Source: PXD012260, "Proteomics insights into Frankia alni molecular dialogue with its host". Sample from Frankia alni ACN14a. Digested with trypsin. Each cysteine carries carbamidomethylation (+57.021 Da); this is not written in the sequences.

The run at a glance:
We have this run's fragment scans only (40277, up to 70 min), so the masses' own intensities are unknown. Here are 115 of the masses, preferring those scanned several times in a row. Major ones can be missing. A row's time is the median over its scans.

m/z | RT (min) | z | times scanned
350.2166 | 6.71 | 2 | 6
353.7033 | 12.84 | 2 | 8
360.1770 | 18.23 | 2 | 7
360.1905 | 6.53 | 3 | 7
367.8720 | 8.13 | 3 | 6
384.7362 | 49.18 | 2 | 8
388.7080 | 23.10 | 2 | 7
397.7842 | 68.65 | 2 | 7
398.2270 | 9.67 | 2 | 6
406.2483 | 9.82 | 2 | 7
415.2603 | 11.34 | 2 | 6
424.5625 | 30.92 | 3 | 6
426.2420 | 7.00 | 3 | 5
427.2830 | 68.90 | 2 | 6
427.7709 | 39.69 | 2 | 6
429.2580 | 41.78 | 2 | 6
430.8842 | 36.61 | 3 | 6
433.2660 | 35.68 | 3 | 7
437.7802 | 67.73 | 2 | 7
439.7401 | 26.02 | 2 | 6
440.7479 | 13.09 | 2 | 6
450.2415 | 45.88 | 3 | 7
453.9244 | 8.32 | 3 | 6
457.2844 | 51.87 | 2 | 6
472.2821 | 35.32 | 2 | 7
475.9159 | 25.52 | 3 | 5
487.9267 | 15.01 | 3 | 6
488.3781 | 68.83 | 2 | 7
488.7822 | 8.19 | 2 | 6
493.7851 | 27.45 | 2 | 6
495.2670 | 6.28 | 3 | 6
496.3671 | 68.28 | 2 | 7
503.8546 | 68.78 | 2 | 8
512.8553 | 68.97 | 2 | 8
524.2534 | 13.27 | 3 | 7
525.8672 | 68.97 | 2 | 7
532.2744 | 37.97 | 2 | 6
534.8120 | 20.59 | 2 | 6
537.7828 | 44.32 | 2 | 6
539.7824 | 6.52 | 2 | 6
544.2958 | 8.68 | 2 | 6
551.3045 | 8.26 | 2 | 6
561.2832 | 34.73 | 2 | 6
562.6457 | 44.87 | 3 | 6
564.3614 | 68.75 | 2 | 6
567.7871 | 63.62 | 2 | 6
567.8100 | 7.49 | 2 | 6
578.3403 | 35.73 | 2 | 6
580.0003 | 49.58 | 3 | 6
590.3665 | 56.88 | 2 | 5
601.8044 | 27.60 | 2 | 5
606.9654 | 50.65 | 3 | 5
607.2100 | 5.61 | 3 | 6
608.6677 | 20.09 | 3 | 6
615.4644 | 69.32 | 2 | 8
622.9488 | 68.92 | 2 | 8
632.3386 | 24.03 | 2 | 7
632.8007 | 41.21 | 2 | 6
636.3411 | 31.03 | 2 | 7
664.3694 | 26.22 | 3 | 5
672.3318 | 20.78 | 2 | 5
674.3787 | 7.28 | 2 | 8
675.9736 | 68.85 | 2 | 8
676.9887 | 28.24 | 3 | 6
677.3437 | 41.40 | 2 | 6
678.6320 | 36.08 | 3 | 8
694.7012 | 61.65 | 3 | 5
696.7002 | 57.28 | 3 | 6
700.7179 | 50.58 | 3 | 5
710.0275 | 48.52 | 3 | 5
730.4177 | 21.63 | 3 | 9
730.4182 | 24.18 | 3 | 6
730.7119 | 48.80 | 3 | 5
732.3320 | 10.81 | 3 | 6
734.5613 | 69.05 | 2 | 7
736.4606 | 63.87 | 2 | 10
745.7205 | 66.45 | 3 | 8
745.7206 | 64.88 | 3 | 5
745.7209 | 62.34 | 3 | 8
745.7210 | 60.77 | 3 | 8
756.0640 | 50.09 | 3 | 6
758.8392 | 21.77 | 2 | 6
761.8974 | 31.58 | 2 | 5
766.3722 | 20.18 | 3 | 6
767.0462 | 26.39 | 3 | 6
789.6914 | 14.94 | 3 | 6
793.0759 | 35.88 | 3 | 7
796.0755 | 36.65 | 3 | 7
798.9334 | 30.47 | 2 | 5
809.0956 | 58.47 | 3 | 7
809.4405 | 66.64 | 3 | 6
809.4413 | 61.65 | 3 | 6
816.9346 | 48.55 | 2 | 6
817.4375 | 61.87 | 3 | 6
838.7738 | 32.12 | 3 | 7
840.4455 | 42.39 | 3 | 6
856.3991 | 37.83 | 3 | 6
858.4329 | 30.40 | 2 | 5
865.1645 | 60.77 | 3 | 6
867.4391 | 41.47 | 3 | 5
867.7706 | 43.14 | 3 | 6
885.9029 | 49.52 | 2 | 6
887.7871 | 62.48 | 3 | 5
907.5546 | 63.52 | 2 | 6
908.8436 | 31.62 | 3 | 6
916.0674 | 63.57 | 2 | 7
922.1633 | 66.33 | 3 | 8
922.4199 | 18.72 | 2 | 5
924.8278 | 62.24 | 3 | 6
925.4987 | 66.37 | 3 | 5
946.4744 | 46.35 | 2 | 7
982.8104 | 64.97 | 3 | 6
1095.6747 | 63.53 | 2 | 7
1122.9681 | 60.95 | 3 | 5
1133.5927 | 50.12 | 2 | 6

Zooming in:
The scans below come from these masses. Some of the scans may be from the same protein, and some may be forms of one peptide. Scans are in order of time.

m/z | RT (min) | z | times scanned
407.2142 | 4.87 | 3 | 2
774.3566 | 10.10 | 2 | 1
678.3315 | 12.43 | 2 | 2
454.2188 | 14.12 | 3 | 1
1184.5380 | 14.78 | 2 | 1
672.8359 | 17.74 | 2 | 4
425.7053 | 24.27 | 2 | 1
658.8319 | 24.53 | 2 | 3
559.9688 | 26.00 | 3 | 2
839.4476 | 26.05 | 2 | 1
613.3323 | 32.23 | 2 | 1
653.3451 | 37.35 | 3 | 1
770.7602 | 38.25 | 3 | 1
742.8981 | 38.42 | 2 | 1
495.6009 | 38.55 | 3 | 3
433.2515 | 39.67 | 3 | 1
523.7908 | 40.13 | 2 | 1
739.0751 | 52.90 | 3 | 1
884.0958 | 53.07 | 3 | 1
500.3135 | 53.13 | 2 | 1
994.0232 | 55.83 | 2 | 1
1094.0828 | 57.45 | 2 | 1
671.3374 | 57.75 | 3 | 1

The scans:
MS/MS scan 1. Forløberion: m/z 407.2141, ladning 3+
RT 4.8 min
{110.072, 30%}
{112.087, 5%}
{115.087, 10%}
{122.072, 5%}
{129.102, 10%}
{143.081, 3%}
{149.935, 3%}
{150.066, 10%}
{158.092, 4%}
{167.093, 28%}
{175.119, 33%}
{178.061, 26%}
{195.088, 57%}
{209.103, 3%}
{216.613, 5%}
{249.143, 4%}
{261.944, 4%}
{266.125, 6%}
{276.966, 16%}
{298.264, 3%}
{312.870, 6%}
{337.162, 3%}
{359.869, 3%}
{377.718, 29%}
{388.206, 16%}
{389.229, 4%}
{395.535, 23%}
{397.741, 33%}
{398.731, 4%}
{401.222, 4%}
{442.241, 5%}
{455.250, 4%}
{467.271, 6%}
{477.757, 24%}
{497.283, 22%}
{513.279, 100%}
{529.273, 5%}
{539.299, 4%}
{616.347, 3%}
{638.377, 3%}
Peptide candidates:
  GHAAETRPPGAR - 99%
Marked peaks:
110.07	immonium H
112.09	immonium R-NH3
115.09	AA-CO internal
143.08	AA internal
158.09	y1-NH3
167.09	a2
175.12	y1
195.09	b2
209.10	HA internal
249.14	y5++
266.13	b3
337.16	b4
377.72	y7++
388.21	y11+++
442.24	y8++
477.76	y9++
497.28	y5
513.28	y10++

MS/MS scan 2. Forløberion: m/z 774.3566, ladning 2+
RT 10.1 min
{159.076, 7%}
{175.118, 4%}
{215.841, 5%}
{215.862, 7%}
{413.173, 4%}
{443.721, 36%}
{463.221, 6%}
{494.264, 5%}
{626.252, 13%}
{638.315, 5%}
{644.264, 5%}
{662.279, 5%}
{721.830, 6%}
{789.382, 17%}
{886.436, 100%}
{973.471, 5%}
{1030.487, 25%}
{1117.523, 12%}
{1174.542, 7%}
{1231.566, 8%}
Peptide candidates:
  TGASGGSGSPPGTAGSSGR - 99%
Marked peaks:
159.08	b2
175.12	y1
413.17	b6-H2O
443.72	y10++
463.22	y5
644.26	b9-H2O
662.28	b9
789.38	y9
886.44	y10
973.47	y11
1030.49	y12
1117.52	y13
1174.54	y14
1231.57	y15

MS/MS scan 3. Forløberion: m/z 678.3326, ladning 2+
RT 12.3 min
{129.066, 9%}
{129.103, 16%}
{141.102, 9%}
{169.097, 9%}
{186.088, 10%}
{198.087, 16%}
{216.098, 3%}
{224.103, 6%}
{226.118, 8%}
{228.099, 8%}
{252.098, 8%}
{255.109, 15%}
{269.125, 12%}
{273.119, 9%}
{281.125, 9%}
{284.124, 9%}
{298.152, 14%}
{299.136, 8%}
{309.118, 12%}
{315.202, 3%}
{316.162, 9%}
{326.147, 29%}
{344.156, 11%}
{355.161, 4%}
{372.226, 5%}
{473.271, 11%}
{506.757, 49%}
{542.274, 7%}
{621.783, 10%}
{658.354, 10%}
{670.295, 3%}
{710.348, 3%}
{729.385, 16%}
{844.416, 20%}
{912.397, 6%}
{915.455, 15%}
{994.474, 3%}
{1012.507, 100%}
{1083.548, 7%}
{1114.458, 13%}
Peptide candidates:
  GAGSAPADAGQTGPAK - 99%
Marked peaks:
129.07	b2
129.10	y1-H2O
141.10	AP-CO internal
169.10	AP internal
186.09	b3
198.09	AGS-H2O internal
216.10	AGS internal
226.12	GPA internal
255.11	b4-H2O
273.12	b4
284.12	PAD internal
315.20	y3
316.16	a5
326.15	b5-H2O
344.16	b5
355.16	APAD internal
372.23	y4
473.27	y5
506.76	y11++
542.27	y12++
658.35	y7
729.39	y8
844.42	y9
915.46	y10
1012.51	y11
1083.55	y12

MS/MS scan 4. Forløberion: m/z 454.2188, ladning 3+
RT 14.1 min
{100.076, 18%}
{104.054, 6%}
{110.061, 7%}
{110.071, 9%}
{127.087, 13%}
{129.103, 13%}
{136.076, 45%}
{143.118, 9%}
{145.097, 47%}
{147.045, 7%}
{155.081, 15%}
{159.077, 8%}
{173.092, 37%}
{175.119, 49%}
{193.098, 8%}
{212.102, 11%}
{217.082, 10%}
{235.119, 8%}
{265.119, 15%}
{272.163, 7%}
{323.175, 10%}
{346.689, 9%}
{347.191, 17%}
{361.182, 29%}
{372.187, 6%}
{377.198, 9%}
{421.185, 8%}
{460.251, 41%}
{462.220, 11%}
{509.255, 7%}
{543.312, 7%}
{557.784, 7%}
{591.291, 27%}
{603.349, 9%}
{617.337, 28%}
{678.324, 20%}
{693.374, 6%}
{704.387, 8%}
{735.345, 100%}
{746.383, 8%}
Peptide candidates: none found
Several fragments fit a peptide of similar m/z: ATGSMVADR, 2+, precursor 454.22. Ions: b2 173.09, y1 175.12, y3 361.18, y4 460.25, y5 591.29, y6 678.32, y7 735.35

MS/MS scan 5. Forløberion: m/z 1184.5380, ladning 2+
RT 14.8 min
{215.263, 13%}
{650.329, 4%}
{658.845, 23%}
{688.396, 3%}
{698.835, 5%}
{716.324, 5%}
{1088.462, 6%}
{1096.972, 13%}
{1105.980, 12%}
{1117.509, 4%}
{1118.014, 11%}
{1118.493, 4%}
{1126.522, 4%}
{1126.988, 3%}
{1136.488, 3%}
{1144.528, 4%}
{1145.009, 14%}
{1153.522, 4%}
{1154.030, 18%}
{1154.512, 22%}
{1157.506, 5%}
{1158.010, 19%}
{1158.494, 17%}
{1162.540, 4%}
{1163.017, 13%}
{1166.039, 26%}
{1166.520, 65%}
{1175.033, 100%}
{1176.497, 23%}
Peptide candidates: unidentified

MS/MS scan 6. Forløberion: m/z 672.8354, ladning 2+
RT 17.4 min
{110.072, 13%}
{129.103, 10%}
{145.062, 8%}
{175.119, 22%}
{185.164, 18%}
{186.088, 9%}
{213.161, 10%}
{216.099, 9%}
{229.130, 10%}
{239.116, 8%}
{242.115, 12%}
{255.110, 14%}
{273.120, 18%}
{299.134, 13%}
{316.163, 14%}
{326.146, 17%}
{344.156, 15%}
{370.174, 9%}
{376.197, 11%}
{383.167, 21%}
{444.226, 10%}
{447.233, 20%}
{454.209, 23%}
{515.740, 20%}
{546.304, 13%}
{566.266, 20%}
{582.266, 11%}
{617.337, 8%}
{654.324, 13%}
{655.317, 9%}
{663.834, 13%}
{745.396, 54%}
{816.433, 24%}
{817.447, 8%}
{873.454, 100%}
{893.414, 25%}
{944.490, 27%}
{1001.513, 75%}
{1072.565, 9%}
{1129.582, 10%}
Peptide candidates:
  SGAGAGAGAAGAVAGGSR - 99%
Marked peaks:
145.06	b2
175.12	y1
186.09	GAG internal
216.10	b3
255.11	b4-H2O
273.12	b4
316.16	a5
326.15	b5-H2O
344.16	b5
376.20	y4
383.17	b6-H2O
447.23	y5
454.21	b7-H2O
546.30	y6
582.27	b9-H2O
617.34	y7
663.83	p-H2O++
745.40	y9
816.43	y10
873.45	y11
944.49	y12
1001.51	y13
1072.57	y14
1129.58	y15

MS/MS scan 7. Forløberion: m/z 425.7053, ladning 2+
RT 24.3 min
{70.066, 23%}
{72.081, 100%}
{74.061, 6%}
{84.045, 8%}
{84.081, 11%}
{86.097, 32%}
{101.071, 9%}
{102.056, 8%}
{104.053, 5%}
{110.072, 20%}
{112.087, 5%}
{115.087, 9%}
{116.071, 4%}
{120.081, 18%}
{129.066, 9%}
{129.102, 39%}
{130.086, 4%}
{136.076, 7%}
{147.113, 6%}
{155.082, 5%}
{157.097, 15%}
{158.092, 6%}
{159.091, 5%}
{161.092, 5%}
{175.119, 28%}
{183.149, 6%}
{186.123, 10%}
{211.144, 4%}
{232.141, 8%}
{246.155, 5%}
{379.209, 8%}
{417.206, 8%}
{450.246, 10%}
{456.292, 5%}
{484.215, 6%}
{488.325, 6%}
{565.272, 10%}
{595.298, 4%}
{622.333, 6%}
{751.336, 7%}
Peptide candidates:
  VGEDAFGR - 99%
Marked peaks:
72.08	immonium V
84.05	immonium E-H2O
102.06	immonium E
112.09	immonium R-NH3
120.08	immonium F
129.10	a2
157.10	b2
158.09	y1-NH3
175.12	y1
232.14	y2
379.21	y3
450.25	y4
565.27	y5
751.34	y7

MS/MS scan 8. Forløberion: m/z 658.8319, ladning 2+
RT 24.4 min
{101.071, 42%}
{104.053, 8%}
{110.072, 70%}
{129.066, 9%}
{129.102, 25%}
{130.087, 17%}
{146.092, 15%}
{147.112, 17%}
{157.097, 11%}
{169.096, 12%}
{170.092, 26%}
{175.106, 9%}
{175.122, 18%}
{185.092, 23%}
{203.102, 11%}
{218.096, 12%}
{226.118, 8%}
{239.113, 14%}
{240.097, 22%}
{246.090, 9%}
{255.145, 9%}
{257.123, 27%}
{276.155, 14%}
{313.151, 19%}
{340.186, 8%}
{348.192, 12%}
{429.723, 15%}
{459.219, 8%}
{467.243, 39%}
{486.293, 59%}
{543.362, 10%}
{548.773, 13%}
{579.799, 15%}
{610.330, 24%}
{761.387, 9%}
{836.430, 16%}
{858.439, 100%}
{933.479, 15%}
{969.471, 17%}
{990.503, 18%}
Peptide candidates:
  GTPAGPPEPPGSPR - 90%
Marked peaks:
175.12	y1
255.15	y2-NH3
467.24	y9++
579.80	y12++
610.33	y6
836.43	y8
933.48	y9
990.50	y10

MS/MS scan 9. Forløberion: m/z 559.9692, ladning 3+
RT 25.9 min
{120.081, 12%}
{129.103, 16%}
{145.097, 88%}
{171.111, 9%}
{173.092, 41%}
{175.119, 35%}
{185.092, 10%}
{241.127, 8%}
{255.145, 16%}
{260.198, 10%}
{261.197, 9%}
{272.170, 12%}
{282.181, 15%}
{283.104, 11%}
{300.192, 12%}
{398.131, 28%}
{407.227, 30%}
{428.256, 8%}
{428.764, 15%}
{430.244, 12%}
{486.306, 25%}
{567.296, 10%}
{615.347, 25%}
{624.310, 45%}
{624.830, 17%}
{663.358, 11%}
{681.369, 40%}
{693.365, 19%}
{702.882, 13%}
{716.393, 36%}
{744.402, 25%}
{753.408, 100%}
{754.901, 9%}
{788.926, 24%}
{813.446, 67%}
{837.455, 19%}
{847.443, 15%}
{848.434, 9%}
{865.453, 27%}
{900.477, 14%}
Peptide candidates:
  TATRPPGPSPTETLPR - 99%
Marked peaks:
145.10	a2
173.09	b2
175.12	y1
185.09	PS internal
255.15	y2-NH3
272.17	y2
407.23	y7++
430.24	b4
486.31	y4
567.30	y11-H2O++
615.35	y5
624.83	y12++
663.36	b7-H2O
681.37	b7
702.88	y13++
716.39	y6
744.40	y14-H2O++
753.41	y14++
788.93	y15++
813.45	y7
837.46	a9
847.44	b9-H2O
848.43	b9-NH3
865.45	b9
900.48	y8

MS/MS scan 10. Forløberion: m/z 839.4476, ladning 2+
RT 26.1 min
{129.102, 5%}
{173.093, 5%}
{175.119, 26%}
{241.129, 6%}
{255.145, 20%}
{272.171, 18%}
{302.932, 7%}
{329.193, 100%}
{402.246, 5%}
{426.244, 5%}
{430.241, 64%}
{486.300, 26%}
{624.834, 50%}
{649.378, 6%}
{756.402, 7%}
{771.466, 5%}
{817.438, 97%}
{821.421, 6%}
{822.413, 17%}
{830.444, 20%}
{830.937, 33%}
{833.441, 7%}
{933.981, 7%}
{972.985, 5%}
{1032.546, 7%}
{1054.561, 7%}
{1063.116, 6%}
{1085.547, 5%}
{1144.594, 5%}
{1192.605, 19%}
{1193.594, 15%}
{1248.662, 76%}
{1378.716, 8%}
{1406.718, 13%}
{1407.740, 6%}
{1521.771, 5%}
The same neutral mass as scan 9, at another charge and at about the same time. Recurring here: that scan's b2, b4, y1, y2, y4 and y12++.
Peptide candidates:
  TATRPPGPSPTETLPR - 90%
Marked peaks:
173.09	b2
175.12	y1
255.15	y2-NH3
272.17	y2
329.19	ATR internal
402.25	a4
426.24	ATRP internal
430.24	b4
486.30	y4
624.83	y12++
830.44	p-H2O++
830.94	p-NH3++
1054.56	y10
1192.61	b12
1248.66	y12
1406.72	b14

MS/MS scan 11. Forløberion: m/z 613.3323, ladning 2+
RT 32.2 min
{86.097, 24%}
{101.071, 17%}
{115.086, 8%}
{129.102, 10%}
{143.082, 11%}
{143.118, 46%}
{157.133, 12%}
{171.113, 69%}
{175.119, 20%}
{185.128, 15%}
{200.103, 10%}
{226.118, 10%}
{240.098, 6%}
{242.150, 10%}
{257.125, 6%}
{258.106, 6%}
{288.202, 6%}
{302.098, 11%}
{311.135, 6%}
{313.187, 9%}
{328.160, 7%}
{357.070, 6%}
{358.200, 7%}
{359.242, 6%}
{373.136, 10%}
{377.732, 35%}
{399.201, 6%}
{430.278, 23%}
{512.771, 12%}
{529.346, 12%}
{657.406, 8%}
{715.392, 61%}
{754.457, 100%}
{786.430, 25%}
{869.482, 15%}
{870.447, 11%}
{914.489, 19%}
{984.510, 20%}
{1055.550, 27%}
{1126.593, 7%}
Peptide candidates:
  VAADDPQVAALR - 99%
Marked peaks:
86.10	immonium L/I
101.07	immonium Q
115.09	AA-CO internal
143.08	AA internal
143.12	a2
171.11	b2
175.12	y1
226.12	PQ internal
242.15	b3
258.11	AAD internal
288.20	y2
302.10	ADD internal
359.24	y3
373.14	AADD internal
377.73	y7++
430.28	y4
529.35	y5
657.41	y6
754.46	y7
869.48	y8
984.51	y9
1055.55	y10
1126.59	y11
Another precursor seems to contribute: IAQQAPAAGMLR, 2+, precursor 613.84. Ions: b2 185.13, b3 313.19, y7 715.39, y8 786.43, y9 914.49

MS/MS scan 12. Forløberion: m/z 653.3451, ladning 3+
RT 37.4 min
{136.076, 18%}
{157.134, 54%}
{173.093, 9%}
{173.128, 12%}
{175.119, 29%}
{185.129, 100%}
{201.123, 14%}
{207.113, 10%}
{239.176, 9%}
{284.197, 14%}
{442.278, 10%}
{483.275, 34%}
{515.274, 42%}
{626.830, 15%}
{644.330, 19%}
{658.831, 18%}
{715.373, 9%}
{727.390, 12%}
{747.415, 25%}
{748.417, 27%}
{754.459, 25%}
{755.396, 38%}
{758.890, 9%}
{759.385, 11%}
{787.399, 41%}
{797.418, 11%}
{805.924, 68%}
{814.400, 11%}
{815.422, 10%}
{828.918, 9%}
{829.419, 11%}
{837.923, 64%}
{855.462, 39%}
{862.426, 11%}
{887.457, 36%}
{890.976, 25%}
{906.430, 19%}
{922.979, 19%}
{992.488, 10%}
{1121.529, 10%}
Peptide candidates:
  IAVTGSIATDHLM[Oxidation]RFPGR - 99%
Marked peaks:
157.13	a2
173.09	AT internal
173.13	VT-CO internal
175.12	y1
185.13	b2
201.12	VT internal
284.20	b3
483.28	y8-CH4SO++
515.27	y8++
626.83	y11-CH4SO++
658.83	y11++
715.37	y12++
755.40	y14-CH4SO++
758.89	y13++
759.39	y13++ isotope
787.40	y14++
805.92	y15-CH4SO++
815.42	b15++
828.92	y15-H2O++
829.42	y15-H2O++ isotope
837.92	y15++
855.46	y16-CH4SO++
887.46	y16++
890.98	y17-CH4SO++
922.98	y17++

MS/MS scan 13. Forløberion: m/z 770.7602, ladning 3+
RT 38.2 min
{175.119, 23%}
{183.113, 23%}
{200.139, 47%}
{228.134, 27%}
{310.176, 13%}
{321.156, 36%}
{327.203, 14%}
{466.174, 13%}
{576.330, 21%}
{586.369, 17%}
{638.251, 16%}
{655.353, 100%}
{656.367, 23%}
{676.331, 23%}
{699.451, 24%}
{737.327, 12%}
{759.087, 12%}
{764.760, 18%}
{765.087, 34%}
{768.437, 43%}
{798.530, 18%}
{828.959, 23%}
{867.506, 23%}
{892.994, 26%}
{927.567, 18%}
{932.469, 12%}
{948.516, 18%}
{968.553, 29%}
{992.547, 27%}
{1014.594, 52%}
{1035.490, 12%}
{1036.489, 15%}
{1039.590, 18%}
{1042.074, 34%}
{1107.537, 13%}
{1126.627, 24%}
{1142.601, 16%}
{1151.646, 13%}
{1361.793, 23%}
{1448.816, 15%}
Peptide candidates:
  QVVAQGAHASPLHSEVLALQVR - 99%
Marked peaks:
175.12	y1
200.14	a2
228.13	b2
310.18	b3-NH3
327.20	b3
576.33	y10++
586.37	y5
699.45	y6
764.76	p-H2O+++
765.09	p-NH3+++
798.53	y7
828.96	y15++
892.99	y17++
927.57	y8
932.47	b10-NH3
948.52	y18-NH3++
992.55	y19++
1014.59	y9
1042.07	y20++
1142.60	b12-NH3
1151.65	y10
1361.79	y12
1448.82	y13

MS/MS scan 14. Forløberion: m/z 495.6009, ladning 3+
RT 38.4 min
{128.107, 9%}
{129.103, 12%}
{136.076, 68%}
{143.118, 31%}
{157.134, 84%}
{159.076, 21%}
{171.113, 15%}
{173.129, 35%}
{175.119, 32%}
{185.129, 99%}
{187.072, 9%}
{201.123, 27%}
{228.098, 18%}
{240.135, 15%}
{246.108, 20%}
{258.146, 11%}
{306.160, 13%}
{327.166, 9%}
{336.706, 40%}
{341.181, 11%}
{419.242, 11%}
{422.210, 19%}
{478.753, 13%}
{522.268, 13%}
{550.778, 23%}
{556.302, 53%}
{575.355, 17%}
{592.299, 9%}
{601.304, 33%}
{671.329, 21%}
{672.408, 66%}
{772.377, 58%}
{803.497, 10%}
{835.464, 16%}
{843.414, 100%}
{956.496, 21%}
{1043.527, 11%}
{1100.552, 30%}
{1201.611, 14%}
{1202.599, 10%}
Relative to scan 12, this peptide measures about 473.23 Da lighter. The peaks in common include that scan's b2 and y1. Moved by the same mass, divided by the ion's charge: scan 12's y11++ to 422.21 (y7++ here), y12++ to 478.75 (y8++ here), y13++ to 522.27 (y9++ here), y14++ to 550.78 (y10++ here), y15++ to 601.30 (y11++ here).
Peptide candidates:
  IAVTGSIATDHLMR - 99%
Marked peaks:
143.12	AV-CO internal
157.13	a2
159.08	TG internal
171.11	AV internal
173.13	VT-CO internal
175.12	y1
185.13	b2
201.12	VT internal
228.10	TGS-H2O internal
240.14	VTG-H2O internal
246.11	TGS internal
258.15	VTG internal
306.16	y2
327.17	y5-H2O++
419.24	y3
422.21	y7++
478.75	y8++
522.27	y9++
550.78	y10++
556.30	y4
592.30	y11-H2O++
601.30	y11++
671.33	y5
772.38	y6
843.41	y7
956.50	y8
1043.53	y9
1100.55	y10

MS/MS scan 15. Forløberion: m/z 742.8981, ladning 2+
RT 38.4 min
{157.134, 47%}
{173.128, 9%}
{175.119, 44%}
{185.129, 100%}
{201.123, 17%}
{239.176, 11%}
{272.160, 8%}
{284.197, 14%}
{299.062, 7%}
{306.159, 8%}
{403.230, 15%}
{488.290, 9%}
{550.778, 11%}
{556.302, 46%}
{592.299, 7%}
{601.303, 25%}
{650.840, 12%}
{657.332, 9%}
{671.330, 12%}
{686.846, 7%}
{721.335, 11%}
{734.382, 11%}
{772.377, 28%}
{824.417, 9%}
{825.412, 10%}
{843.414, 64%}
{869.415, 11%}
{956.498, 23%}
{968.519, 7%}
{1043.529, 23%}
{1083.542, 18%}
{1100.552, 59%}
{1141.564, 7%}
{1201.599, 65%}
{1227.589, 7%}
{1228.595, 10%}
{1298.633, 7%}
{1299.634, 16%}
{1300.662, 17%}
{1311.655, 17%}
The same neutral mass as scan 14, at another charge and at about the same time. Recurring here: scan 14's y5, y6, y7, y8, y9, y10, y10++ and y11++.
Peptide candidates:
  IAVTGSIATDHLMR - 99%
Marked peaks:
157.13	a2
173.13	VT-CO internal
175.12	y1
185.13	b2
201.12	VT internal
272.16	AVT internal
284.20	b3
306.16	y2
550.78	y10++
556.30	y4
592.30	y11-H2O++
601.30	y11++
650.84	y12++
671.33	y5
734.38	p-NH3++
772.38	y6
843.41	y7
956.50	y8
1043.53	y9
1100.55	y10
1201.60	y11
1300.66	y12

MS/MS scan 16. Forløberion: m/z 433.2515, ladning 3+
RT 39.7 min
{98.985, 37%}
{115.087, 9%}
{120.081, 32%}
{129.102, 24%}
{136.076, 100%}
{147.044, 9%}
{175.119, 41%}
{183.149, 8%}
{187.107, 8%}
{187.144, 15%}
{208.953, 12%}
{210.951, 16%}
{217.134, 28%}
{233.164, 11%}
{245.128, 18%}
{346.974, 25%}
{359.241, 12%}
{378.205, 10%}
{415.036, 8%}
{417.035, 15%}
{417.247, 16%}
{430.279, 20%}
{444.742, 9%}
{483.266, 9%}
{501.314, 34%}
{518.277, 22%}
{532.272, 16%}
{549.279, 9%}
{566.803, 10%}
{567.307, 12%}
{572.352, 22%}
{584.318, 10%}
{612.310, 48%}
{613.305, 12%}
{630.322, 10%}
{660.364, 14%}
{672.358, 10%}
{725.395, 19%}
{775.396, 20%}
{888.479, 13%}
Peptide candidates:
  RPSAAELAAALAR isolated at M+1 - 99%
Marked peaks:
175.12	y1
359.24	y3
430.28	y4
483.27	b5
501.31	y5
572.35	y6
584.32	a6
612.31	b6
725.40	b7

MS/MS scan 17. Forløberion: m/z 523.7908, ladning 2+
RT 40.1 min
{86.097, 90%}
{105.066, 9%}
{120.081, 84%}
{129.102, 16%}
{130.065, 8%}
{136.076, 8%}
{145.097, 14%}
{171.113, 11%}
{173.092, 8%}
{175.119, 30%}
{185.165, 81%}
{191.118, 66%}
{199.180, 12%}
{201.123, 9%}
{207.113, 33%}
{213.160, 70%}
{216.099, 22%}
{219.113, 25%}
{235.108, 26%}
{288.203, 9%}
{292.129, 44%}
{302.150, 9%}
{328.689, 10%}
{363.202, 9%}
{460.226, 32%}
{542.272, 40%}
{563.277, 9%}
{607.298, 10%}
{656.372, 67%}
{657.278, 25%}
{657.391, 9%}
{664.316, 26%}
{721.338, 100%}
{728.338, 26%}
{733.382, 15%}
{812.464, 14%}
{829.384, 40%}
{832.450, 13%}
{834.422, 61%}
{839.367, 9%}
Peptide candidates:
  VLIGGFGGGGGR - 99%
Marked peaks:
86.10	immonium L/I
120.08	immonium F
171.11	IG internal
175.12	y1
185.17	a2
213.16	b2
460.23	y6
607.30	y7
664.32	y8
721.34	y9
834.42	y10

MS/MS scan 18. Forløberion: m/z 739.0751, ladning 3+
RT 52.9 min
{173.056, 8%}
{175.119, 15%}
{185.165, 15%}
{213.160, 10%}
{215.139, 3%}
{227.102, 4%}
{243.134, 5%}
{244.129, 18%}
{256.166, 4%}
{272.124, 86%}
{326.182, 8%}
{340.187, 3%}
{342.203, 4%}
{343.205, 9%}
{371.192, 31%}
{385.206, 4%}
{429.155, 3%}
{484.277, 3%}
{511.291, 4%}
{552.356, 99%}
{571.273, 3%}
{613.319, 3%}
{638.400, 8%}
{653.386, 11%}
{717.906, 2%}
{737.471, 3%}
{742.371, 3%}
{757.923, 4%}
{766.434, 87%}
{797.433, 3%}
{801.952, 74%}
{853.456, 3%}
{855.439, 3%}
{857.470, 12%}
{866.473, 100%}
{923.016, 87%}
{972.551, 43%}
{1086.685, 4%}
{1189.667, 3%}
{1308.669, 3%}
Peptide candidates:
  DGVVIEAPESDPIRVPVVPAR - 99%
Marked peaks:
173.06	b2
175.12	y1
185.17	VI-CO internal
213.16	VI internal
215.14	IE-CO internal
227.10	PE internal
243.13	IE internal
244.13	a3
256.17	GVV internal
272.12	b3
326.18	y3-NH3
342.20	VIE internal
343.21	y3
371.19	b4
484.28	b5
552.36	y10++
613.32	b6
638.40	y6
653.39	y12++
717.91	y13++
737.47	y7
757.92	y14-NH3++
766.43	y14++
801.95	y15++
857.47	y16-H2O++
866.47	y16++
923.02	y17++
972.55	y18++
1086.69	y10-NH3

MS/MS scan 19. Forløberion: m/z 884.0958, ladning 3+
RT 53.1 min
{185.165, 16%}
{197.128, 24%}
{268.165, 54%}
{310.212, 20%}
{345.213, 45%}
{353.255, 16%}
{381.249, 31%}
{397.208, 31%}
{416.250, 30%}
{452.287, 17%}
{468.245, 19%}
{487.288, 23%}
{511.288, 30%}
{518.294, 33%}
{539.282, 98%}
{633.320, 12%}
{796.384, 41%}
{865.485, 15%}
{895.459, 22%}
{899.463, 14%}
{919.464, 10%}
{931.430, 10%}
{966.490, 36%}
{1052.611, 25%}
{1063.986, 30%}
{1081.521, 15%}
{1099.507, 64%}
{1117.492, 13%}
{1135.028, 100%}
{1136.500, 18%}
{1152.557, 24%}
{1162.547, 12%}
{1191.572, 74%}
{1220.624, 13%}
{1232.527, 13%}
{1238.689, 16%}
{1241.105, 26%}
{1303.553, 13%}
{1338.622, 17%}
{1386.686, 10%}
Peptide candidates:
  LRDAGSGELWAGQFDQSGIECVVR - 60%
Marked peaks:
899.46	b9
919.46	y8
1162.55	y10

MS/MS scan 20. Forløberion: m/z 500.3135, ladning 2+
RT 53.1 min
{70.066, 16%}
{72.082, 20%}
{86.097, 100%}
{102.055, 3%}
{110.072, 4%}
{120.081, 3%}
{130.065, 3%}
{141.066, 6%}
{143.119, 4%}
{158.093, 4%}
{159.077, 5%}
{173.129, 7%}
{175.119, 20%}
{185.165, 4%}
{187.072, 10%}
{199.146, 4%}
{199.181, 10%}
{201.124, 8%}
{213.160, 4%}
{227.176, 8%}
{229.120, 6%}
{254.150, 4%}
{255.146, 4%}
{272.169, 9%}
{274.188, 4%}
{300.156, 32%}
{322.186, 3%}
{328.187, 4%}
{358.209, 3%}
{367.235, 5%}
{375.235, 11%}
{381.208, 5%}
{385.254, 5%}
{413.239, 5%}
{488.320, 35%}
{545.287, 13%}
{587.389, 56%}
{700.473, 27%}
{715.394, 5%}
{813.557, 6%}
Peptide candidates:
  ADLLVLTVR - 99%
Marked peaks:
72.08	immonium V
86.10	immonium L/I
158.09	y1-NH3
159.08	a2
173.13	TV-CO internal
175.12	y1
185.17	LV-CO internal
187.07	b2
199.18	LL-CO internal
201.12	TV internal
213.16	LV internal
227.18	LL internal
229.12	DL internal
274.19	y2
300.16	b3
358.21	y3-NH3
375.24	y3
413.24	b4
488.32	y4
587.39	y5
700.47	y6
813.56	y7

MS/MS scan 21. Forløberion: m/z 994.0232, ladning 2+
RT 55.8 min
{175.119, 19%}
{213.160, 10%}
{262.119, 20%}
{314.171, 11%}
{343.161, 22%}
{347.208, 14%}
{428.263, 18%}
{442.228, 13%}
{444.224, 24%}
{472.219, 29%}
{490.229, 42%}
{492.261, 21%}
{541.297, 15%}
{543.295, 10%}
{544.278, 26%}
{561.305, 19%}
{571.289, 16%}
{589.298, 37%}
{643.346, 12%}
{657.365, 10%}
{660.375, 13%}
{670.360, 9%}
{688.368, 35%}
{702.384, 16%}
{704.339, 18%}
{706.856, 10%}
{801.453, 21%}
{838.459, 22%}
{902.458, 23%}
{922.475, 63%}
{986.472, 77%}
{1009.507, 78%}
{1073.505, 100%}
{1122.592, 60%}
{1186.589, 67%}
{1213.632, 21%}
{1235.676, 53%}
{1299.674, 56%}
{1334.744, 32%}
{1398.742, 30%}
Peptide candidates:
  FGGLDVVIISPNAPDAM[Oxidation]VR - 99%
Marked peaks:
175.12	y1
213.16	VI internal
262.12	b3
314.17	DVV internal
343.16	GGLD internal
428.26	y4-CH4SO
472.22	b5-H2O
490.23	b5
492.26	y4
561.31	a6
571.29	b6-H2O
589.30	b6
660.38	a7
670.36	b7-H2O
688.37	b7
704.34	y6
801.45	b8
922.48	y9-CH4SO
986.47	y9
1009.51	y10-CH4SO
1073.51	y10
1122.59	y11-CH4SO
1186.59	y11
1235.68	y12-CH4SO
1299.67	y12
1334.74	y13-CH4SO
1398.74	y13

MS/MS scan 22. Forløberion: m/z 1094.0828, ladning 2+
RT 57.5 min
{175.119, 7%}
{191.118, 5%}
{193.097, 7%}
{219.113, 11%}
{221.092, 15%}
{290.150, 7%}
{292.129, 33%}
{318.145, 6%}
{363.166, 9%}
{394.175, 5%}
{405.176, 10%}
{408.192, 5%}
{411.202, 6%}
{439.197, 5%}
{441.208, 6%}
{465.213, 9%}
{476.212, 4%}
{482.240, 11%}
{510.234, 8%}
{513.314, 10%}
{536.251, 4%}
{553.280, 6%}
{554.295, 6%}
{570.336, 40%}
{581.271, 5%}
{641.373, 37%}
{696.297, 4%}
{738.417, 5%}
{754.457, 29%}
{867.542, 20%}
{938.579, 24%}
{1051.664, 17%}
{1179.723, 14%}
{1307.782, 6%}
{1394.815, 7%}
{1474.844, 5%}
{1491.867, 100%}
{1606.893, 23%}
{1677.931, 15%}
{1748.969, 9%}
Peptide candidates:
  GYAFAADPSQQLALLAGPQIR - 99%
Marked peaks:
175.12	y1
191.12	AF-CO internal
193.10	a2
219.11	AF internal
221.09	b2
290.15	AFA internal
292.13	b3
405.18	FAAD internal
411.20	a4
439.20	b4
441.21	PSQQ internal
482.24	a5
510.23	b5
513.31	y4
553.28	a6
554.30	PSQQL internal
570.34	y5
581.27	b6
641.37	y6
696.30	b7
754.46	y7
867.54	y8
938.58	y9
1051.66	y10
1179.72	y11
1307.78	y12
1394.82	y13
1474.84	y14-NH3
1491.87	y14
1606.89	y15
1677.93	y16
1748.97	y17

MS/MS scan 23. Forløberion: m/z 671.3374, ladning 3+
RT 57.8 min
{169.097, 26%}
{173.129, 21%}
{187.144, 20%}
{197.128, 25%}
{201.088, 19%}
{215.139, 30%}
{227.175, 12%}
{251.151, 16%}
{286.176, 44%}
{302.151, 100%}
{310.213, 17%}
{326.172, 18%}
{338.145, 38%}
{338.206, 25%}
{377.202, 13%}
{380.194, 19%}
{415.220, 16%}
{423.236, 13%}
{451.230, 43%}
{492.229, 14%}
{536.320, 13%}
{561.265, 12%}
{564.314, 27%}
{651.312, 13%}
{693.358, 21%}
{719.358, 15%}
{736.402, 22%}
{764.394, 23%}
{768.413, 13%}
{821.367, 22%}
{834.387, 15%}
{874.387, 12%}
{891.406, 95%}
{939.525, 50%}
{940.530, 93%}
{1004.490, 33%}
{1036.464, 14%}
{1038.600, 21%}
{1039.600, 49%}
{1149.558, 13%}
Peptide candidates:
  ITEAYGADAAAEIAEHLPAV - 90%
Marked peaks:
187.14	a2
197.13	b2-H2O
215.14	b2
286.18	y3
326.17	b3-H2O
338.15	AEH internal
380.19	EHL internal
415.22	b4
451.23	IAEH internal
536.32	y5
736.40	y7
821.37	b8
874.39	b9-H2O

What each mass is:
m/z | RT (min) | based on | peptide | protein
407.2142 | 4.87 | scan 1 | GHAAETRPPGAR | Protein kinase domain-containing protein (Q0RFF1)
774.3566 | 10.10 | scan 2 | TGASGGSGSPPGTAGSSGR | Protein kinase domain-containing protein (Q0RFF1)
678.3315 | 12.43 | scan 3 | GAGSAPADAGQTGPAK | Protein kinase domain-containing protein (Q0RFF1)
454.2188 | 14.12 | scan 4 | unassigned | -
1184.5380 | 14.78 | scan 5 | unassigned | -
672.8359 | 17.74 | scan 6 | SGAGAGAGAAGAVAGGSR | Protein kinase domain-containing protein (Q0RFF1)
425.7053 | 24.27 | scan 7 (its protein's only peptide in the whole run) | VGEDAFGR | rbsK (rests on one peptide)
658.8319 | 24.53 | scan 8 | GTPAGPPEPPGSPR | Protein kinase domain-containing protein (Q0RFF1)
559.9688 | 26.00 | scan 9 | TATRPPGPSPTETLPR | Protein kinase domain-containing protein (Q0RFF1)
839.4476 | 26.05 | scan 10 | TATRPPGPSPTETLPR | Protein kinase domain-containing protein (Q0RFF1)
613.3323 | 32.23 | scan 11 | VAADDPQVAALR | leuA2
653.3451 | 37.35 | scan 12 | IAVTGSIATDHLM[Oxidation]RFPGR | adoK
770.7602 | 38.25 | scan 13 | QVVAQGAHASPLHSEVLALQVR | Protein kinase domain-containing protein (Q0RFF1)
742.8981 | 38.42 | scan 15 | IAVTGSIATDHLMR | adoK
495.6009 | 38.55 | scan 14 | IAVTGSIATDHLMR | adoK
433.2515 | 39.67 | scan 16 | RPSAAELAAALAR isolated at M+1 | Protein kinase domain-containing protein (Q0RFF1)
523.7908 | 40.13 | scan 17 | VLIGGFGGGGGR | CobQ/CobB/MinD/ParA nucleotide binding domain-containing protein (Q0RF96)
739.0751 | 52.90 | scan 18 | DGVVIEAPESDPIRVPVVPAR | adoK
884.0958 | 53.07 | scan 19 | LRDAGSGELWAGQFDQSGIECVVR (uncertain) | Protein kinase domain-containing protein (Q0RFF1), if the peptide is right
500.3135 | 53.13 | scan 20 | ADLLVLTVR | CobQ/CobB/MinD/ParA nucleotide binding domain-containing protein (Q0RF96)
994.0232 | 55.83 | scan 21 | FGGLDVVIISPNAPDAM[Oxidation]VR | adoK
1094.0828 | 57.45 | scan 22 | GYAFAADPSQQLALLAGPQIR | adoK
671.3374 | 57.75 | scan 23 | ITEAYGADAAAEIAEHLPAV | adoK

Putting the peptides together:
- Scans 1, 2, 3, 6, 8, 9, 10, 13 and 16: 8 peptides of Protein kinase domain-containing protein (FRAAL5154, Q0RFF1). These scans cover residues 232-244, 261-276, 283-308, 413-428, 443-460, 466-484 and 627-648 of its 709 residues. Scan 19 may belong here too.
- Scans 12, 14, 15, 18, 21, 22 and 23: 6 peptides of Adenosine kinase (adoK, Q0RFH7). These scans cover residues 10-27, 143-161, 170-190, 234-254 and 314-333 of its 333 residues.
- Scans 17 and 20: 2 peptides of CobQ/CobB/MinD/ParA nucleotide binding domain-containing protein (FRAAL5218, Q0RF96). These scans cover residues 291-302 and 428-436 of its 564 residues.